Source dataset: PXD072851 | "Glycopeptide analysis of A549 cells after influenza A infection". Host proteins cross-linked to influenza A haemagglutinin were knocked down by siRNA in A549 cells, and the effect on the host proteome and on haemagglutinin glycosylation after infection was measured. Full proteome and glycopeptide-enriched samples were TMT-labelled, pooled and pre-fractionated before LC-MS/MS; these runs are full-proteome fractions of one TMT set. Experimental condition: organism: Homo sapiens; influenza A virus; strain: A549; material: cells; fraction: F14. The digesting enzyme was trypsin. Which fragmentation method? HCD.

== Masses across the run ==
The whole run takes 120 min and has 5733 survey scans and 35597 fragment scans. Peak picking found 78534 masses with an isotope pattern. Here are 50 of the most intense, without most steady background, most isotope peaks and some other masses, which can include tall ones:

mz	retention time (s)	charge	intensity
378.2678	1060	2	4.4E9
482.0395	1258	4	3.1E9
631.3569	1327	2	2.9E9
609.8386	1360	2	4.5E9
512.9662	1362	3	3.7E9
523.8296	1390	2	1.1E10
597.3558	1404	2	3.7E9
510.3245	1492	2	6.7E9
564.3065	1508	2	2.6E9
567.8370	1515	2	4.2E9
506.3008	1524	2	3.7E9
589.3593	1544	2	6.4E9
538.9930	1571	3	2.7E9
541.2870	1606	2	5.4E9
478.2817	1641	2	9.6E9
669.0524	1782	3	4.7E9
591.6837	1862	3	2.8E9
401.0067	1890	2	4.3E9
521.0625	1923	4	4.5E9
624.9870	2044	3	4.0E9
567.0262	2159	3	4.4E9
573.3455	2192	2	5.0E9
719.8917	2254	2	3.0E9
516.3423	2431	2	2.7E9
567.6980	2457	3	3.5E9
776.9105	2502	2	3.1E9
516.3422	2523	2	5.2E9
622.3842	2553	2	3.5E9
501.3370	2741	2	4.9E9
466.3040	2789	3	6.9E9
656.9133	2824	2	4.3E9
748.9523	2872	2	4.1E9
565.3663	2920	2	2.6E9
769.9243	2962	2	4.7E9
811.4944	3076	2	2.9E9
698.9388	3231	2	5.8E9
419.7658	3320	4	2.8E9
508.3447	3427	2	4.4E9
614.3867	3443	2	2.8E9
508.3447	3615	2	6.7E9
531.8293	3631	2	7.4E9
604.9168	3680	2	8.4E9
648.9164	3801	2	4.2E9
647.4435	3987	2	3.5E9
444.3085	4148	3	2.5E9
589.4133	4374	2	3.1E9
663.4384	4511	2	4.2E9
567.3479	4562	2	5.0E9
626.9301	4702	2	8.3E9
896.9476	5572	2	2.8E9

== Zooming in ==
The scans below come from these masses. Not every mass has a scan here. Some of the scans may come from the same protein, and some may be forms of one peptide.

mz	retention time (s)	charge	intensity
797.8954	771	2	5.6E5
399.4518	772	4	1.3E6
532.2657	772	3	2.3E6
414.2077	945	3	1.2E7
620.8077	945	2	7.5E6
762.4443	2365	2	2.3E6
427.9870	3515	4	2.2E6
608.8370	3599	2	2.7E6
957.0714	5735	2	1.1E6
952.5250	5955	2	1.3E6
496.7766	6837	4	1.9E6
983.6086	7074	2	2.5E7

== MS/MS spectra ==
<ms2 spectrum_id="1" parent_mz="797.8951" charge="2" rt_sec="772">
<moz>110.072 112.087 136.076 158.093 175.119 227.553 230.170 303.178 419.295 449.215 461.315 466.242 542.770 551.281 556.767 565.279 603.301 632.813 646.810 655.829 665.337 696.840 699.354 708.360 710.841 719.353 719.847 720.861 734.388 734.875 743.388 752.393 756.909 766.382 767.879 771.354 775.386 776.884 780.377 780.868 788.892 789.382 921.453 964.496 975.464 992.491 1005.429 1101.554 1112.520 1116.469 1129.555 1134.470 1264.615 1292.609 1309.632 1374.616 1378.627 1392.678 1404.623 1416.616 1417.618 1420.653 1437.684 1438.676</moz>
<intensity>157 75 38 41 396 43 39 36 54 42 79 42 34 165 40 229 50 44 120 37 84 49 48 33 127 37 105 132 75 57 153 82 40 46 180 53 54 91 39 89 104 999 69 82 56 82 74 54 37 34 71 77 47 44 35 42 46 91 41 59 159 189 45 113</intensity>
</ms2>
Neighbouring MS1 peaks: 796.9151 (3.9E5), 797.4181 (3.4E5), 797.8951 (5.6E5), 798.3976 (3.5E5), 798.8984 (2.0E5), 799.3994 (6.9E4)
Fragment assignments: 175.119 y1 +R | 303.178 y2 +Q | 466.242 y3 +Y | 603.301 y4 +H | 1005.429 y8 | 1134.470 y9 +E | 461.315 b1 +[+304.2071]-R | 921.453 b5 | 992.491 b6 +A | 1129.555 b7 +H | 565.279 b7++ | 1292.609 b8 +Y | 646.810 b8++ | 710.841 b9++ +Q | 158.093 y1-NH3 | 449.215 y3-NH3 | 771.354 y6-NH3 | 1116.469 y9-H2O | 975.464 b6-NH3 | 1112.520 b7-NH3 | 556.767 b7-NH3++ | 964.496 a6 | 1101.554 a7 | 1264.615 a8 | 788.892 precursor-H2O++ | 789.382 precursor-NH3++ | 110.072 imm. H | 112.087 imm. R-NH3 | 136.076 imm. Y
Possible sequences:
- [+304.2071]-REC[+57.0215]GNAHYQR [0.99]

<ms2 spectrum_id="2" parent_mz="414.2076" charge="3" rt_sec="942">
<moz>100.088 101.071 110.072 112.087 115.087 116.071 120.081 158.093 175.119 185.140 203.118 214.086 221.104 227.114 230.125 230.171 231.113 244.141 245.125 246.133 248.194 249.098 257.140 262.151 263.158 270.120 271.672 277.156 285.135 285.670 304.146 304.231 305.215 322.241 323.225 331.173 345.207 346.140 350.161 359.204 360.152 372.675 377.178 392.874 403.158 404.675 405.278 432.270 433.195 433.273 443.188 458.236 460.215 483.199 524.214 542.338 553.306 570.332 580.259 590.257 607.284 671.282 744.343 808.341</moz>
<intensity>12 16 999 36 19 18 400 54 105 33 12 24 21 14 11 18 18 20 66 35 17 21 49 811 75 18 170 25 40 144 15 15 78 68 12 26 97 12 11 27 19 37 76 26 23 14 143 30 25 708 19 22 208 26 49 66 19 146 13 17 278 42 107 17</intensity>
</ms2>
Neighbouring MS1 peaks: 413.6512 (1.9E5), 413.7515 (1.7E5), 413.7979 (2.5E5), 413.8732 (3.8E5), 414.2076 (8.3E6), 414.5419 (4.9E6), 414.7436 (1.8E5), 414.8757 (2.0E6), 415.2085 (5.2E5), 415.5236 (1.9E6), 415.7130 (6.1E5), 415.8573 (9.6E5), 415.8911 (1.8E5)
Fragment assignments: 175.119 y1 +R | 262.151 y2 +S | 377.178 y3 +D | 524.214 y4 +M[+15.9949] | 671.282 y5 +F | 808.341 y6 +H | 404.675 y6++ | 270.120 y6+++ | 433.273 b1 +[+304.2071]-Q | 570.332 b2 +H | 285.670 b2++ | 359.204 b3++ +F | 158.093 y1-NH3 | 244.141 y2-H2O | 245.125 y2-NH3 | 360.152 y3-NH3 | 460.215 y4-CH4SO | 607.284 y5-CH4SO | 744.343 y6-CH4SO | 372.675 y6-CH4SO++ | 553.306 b2-NH3 | 277.156 b2-NH3++ | 405.278 a1 | 542.338 a2 | 392.874 precursor-CH4SO+++ | 257.140 internal HF-CO | 285.135 internal HF | 101.071 imm. Q | 110.072 imm. H | 112.087 imm. R-NH3 | 120.081 imm. F | 305.215 cleaved tag
Possible sequences:
- [+304.2071]-QHFM[+15.9949]DSR [0.99]

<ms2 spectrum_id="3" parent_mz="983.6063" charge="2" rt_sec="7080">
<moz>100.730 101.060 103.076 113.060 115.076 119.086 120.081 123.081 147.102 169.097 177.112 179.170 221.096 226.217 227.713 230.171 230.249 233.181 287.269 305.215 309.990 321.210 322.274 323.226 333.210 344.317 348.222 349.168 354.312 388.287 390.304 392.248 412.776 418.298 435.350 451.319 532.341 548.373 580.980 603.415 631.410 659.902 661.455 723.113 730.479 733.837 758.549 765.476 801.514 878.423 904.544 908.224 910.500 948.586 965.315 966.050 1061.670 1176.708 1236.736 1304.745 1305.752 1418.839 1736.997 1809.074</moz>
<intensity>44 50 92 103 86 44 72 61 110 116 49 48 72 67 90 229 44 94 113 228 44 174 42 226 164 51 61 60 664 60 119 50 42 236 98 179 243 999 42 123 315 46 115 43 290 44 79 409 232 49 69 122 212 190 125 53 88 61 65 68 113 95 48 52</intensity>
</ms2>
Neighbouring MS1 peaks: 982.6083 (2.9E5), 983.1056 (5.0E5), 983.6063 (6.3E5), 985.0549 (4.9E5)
Fragment assignments: 451.319 y1 +K[+304.2071] | 548.373 y2 +P | 661.455 y3 +L | 904.544 y5 +NE | 418.298 b1 +[+304.2071]-L | 532.341 b2 +N | 631.410 b3 +V | 730.479 b4 +V | 801.514 b5 +A | 948.586 b6 +F | 1061.670 b7 +L | 1304.745 b9 +NE | 390.304 a1 | 603.415 a3 | 120.081 imm. F | 305.215 cleaved tag | 1305.752 b9 M+1
Possible sequences:
- [+304.2071]-LNVVAFLNELPK[+304.2071] isolated at M+1 [0.98]

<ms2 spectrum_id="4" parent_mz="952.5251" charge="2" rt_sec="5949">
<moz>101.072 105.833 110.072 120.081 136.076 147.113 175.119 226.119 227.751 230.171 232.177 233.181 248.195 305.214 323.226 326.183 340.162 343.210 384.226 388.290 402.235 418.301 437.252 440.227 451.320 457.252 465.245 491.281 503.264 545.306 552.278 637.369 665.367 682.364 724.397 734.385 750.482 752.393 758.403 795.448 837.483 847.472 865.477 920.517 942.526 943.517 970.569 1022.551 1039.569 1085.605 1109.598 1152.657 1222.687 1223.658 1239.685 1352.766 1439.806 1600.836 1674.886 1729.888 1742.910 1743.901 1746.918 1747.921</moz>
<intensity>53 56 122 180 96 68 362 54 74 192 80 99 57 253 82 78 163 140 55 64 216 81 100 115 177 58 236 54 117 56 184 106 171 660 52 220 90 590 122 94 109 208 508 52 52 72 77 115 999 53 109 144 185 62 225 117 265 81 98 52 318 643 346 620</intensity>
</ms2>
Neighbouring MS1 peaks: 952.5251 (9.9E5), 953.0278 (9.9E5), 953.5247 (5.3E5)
Fragment assignments: 175.119 y1 +R | 343.210 y3 +PA | 457.252 y4 +N | 682.364 y6 +PQ | 795.448 y7 +I | 942.526 y8 +F | 1039.569 y9 +P | 1152.657 y10 +I | 1239.685 y11 +S | 1352.766 y12 +L | 1439.806 y13 +S | 465.245 b1 +[+304.2071]-C[+57.0215] | 552.278 b2 +S | 665.367 b3 +L | 752.393 b4 +S | 865.477 b5 +I | 1109.598 b7 +PF | 1222.687 b8 +I | 326.183 y3-NH3 | 440.227 y4-NH3 | 1022.551 y9-NH3 | 734.385 b4-H2O | 847.472 b5-H2O | 437.252 a1 | 637.369 a3 | 724.397 a4 | 837.483 a5 | 943.517 precursor-H2O++ | 226.119 internal PQ | 340.162 internal PQN | 101.072 imm. Q | 120.081 imm. F | 305.214 cleaved tag
Possible sequences:
- [+304.2071]-C[+57.0215]SLSIPFIPQNPAR [0.99]

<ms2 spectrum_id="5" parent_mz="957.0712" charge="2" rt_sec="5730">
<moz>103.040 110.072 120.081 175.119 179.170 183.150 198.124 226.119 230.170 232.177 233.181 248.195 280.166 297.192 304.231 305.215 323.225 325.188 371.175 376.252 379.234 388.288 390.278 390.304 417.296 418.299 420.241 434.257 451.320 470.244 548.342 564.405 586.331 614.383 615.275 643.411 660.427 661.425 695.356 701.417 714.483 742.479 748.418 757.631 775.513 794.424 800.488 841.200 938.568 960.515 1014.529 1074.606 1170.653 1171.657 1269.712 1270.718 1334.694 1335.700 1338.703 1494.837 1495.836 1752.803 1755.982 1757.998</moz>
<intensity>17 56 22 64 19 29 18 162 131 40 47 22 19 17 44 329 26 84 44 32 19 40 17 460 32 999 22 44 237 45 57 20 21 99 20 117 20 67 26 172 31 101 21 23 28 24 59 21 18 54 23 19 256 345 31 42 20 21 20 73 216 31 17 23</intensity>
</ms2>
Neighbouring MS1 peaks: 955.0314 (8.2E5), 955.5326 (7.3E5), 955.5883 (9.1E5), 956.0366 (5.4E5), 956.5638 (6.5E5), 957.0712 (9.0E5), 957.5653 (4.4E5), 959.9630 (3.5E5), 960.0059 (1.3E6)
Fragment assignments: 451.320 y1 +K[+304.2071] | 614.383 y2 +Y | 701.417 y3 +S | 800.488 y4 +V | 960.515 y5 +C[+57.0215] | 1170.653 y7 +PL | 1269.712 y8 +V | 1494.837 y10 +PQ | 418.299 b1 +[+304.2071]-I | 643.411 b3 +PQ | 742.479 b4 +V | 390.304 a1 | 714.483 a4 | 198.124 internal PQ-CO | 226.119 internal PQ | 325.188 internal PQV | 371.175 internal PLC[+57.0215] | 470.244 internal VPLC[+57.0215] | 695.356 internal PQVPLC[+57.0215] | 305.215 cleaved tag | 1171.657 y7 M+1 | 1270.718 y8 M+1 | 1495.836 y10 M+1
Possible sequences:
- [+304.2071]-IPQVPLC[+57.0215]VSYK[+304.2071] isolated at M+1 [0.99]

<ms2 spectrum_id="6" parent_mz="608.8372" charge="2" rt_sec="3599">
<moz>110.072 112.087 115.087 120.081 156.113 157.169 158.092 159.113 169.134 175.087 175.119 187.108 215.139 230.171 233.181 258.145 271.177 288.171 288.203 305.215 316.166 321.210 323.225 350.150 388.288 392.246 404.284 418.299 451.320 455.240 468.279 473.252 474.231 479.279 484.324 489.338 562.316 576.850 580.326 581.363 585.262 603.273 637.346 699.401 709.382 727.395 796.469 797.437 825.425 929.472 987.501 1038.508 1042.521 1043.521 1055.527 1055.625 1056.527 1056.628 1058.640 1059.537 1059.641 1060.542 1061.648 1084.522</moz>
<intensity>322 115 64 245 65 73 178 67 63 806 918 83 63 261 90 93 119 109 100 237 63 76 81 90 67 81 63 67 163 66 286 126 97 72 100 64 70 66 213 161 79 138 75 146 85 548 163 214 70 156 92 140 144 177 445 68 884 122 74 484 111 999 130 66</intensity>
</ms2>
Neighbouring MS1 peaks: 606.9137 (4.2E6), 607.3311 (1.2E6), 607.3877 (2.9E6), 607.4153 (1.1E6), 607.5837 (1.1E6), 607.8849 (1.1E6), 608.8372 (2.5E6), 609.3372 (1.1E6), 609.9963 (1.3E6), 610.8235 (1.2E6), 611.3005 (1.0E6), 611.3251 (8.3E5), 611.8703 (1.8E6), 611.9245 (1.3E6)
Fragment assignments: 175.119 y1 +R | 288.203 y2 +L | 637.346 y4 +FW[+15.9949] | 825.425 y6 +ST | 392.246 b1 +[+304.2071]-S | 479.279 b2 +S | 580.326 b3 +T | 727.395 b4 +F | 929.472 b5 +W[+15.9949] | 158.092 y1-NH3 | 271.177 y2-NH3 | 473.252 y3-NH3 | 562.316 b3-H2O | 709.382 b4-H2O | 699.401 a4 | 112.087 imm. R-NH3 | 120.081 imm. F | 305.215 cleaved tag
Possible sequences:
- [+304.2071]-SSTFW[+15.9949]LR [0.90]

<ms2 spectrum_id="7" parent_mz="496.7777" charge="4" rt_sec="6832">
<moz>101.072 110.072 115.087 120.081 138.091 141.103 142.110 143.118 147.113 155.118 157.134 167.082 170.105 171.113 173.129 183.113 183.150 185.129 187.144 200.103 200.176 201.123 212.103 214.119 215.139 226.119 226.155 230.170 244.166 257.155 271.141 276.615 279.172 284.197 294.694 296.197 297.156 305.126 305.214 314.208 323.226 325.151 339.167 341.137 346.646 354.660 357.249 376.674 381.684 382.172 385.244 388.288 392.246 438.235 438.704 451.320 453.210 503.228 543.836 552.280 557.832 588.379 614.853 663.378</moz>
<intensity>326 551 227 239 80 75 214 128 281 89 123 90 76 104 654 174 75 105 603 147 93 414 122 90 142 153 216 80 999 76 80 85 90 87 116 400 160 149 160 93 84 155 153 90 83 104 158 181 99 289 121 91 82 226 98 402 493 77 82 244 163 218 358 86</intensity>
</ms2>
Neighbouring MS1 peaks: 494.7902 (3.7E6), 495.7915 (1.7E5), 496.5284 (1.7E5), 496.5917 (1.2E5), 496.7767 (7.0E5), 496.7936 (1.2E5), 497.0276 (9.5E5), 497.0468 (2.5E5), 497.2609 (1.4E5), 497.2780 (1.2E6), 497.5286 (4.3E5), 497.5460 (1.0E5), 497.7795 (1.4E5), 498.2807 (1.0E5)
Fragment assignments: none made
Possible sequences: no peptide assigned

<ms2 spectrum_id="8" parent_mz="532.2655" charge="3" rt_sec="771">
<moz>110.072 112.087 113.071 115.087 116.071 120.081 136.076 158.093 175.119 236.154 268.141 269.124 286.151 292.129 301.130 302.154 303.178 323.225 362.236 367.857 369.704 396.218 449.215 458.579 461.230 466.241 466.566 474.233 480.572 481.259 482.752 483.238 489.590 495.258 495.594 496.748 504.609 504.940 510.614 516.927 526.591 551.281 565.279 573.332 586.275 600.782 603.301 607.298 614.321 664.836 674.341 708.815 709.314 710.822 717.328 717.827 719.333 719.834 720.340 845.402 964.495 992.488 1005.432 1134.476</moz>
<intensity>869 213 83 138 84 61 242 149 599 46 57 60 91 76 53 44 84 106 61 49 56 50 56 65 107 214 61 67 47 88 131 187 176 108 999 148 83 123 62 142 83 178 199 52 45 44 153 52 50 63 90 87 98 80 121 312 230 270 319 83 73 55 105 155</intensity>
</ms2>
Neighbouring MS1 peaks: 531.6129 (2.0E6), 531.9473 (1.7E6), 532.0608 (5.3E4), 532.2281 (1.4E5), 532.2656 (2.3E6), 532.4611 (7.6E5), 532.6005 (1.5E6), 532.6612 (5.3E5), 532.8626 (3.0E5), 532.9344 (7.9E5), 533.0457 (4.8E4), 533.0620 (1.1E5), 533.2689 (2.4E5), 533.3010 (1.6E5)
Same neutral mass as scan 1, in a different charge state and at about the same time. Shared peaks include scan 1's b6, b7++, y1, y2, y3, y4, y8 and y9.
Fragment assignments: 175.119 y1 +R | 303.178 y2 +Q | 466.241 y3 +Y | 603.301 y4 +H | 302.154 y4++ | 674.341 y5 +A | 845.402 y7 +GN | 1005.432 y8 +C[+57.0215] | 1134.476 y9 +E | 461.230 b5++ | 992.488 b6 +A | 496.748 b6++ | 565.279 b7++ +H | 158.093 y1-NH3 | 286.151 y2-NH3 | 449.215 y3-NH3 | 586.275 y4-NH3 | 573.332 b2-NH3 | 964.495 a6 | 526.591 precursor-NH3+++ | 110.072 imm. H | 112.087 imm. R-NH3 | 136.076 imm. Y
Possible sequences:
- [+304.2071]-REC[+57.0215]GNAHYQR [0.99]

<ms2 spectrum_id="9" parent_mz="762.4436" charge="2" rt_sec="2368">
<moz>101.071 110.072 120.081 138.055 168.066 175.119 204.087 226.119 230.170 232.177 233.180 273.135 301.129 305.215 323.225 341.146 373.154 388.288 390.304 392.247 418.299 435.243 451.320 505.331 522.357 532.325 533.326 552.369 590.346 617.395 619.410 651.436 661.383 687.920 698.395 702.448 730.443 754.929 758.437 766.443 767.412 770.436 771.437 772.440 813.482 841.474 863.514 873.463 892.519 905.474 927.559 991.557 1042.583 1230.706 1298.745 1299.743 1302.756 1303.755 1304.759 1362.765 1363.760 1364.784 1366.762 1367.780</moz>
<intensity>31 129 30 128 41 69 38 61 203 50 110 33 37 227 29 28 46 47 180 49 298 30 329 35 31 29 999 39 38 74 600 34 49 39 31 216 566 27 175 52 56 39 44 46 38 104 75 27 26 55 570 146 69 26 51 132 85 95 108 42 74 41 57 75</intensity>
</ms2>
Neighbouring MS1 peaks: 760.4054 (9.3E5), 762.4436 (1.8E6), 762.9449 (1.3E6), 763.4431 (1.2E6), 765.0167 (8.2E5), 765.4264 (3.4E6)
Fragment assignments: 451.320 y1 +K[+304.2071] | 522.357 y2 +A | 619.410 y3 +P | 766.443 y4 +M[+15.9949] | 991.557 y6 +PQ | 418.299 b1 +[+304.2071]-I | 533.326 b2 +D | 758.437 b4 +PQ | 905.474 b5 +M[+15.9949] | 702.448 y4-CH4SO | 927.559 y6-CH4SO | 1042.583 y7-CH4SO | 841.474 b5-CH4SO | 390.304 a1 | 505.331 a2 | 730.443 a4 | 341.146 internal DPQ | 373.154 internal PQM[+15.9949] | 101.071 imm. Q | 305.215 cleaved tag
Possible sequences:
- [+304.2071]-IDPQM[+15.9949]PAK[+304.2071] [0.99]

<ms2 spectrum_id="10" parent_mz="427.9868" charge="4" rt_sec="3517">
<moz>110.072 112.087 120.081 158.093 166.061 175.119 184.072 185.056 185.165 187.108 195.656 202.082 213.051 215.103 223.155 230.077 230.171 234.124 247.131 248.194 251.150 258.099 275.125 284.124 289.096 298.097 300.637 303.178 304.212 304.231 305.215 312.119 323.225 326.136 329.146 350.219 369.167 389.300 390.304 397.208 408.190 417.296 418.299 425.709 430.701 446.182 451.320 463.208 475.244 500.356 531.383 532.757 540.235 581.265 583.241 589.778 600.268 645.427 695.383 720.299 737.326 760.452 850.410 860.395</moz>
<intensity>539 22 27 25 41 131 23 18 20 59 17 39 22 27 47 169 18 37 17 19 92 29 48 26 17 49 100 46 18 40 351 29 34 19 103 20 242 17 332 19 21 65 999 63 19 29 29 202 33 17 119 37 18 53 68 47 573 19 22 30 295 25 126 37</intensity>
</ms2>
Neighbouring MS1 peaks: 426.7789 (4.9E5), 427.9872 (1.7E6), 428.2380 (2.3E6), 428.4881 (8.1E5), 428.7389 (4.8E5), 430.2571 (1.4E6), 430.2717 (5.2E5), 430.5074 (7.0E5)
Fragment assignments: 175.119 y1 +R | 303.178 y2 +Q | 463.208 y3 +C[+57.0215] | 600.268 y4 +H | 300.637 y4++ | 737.326 y5 +H | 369.167 y5++ | 850.410 y6 +L | 425.709 y6++ | 475.244 y7++ +V | 532.757 y8++ +D | 589.778 y9++ +N | 418.299 b1 +[+304.2071]-L | 531.383 b2 +I | 645.427 b3 +N | 760.452 b4 +D | 158.093 y1-NH3 | 446.182 y3-NH3 | 583.241 y4-NH3 | 720.299 y5-NH3 | 581.265 y9-NH3++ | 390.304 a1 | 187.108 internal DV-CO | 202.082 internal ND-CO | 215.103 internal DV | 223.155 internal LH-CO | 230.077 internal ND | 247.131 internal HH-CO | 251.150 internal LH | 275.125 internal HH | 289.096 internal C[+57.0215]Q | 298.097 internal HC[+57.0215] | 329.146 internal NDV | 350.219 internal VLH | 110.072 imm. H | 112.087 imm. R-NH3 | 305.215 cleaved tag
Possible sequences:
- [+304.2071]-LINDVLHHC[+57.0215]QR [0.99]

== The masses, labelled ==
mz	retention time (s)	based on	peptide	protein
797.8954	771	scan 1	[+304.2071]-REC[+57.0215]GNAHYQR	FKBP8
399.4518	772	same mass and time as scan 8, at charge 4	[+304.2071]-REC[+57.0215]GNAHYQR	FKBP8
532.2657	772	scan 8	[+304.2071]-REC[+57.0215]GNAHYQR	FKBP8
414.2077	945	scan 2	[+304.2071]-QHFM[+15.9949]DSR	RHOT1
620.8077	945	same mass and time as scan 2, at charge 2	[+304.2071]-QHFM[+15.9949]DSR	RHOT1
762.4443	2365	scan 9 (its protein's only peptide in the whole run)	[+304.2071]-IDPQM[+15.9949]PAK[+304.2071]	BLTP2 (rests on one peptide)
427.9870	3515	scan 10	[+304.2071]-LINDVLHHC[+57.0215]QR	CHERP
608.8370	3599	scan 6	[+304.2071]-SSTFW[+15.9949]LR	RHOT1
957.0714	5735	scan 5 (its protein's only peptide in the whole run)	[+304.2071]-IPQVPLC[+57.0215]VSYK[+304.2071] isolated at M+1	BLTP2 (rests on one peptide)
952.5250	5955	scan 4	[+304.2071]-C[+57.0215]SLSIPFIPQNPAR	NXF1
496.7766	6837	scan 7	unknown	-
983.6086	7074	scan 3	[+304.2071]-LNVVAFLNELPK[+304.2071] isolated at M+1	NXF1

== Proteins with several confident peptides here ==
- Scans 2 and 6: 2 peptides of Mitochondrial Rho GTPase 1 (RHOT1, Q8IXI2). These scans cover residues 513-519 and 589-595 of its 618 residues.
- Scans 3 and 4: 2 peptides of Nuclear RNA export factor 1 (NXF1, Q9UBU9). These scans cover residues 416-429 and 460-471 of its 619 residues.
- Scans 5 and 9: 2 peptides of Bridge-like lipid transfer protein family member 2 (BLTP2, Q14667). These scans cover residues 1493-1500 and 2120-2130 of its 2235 residues.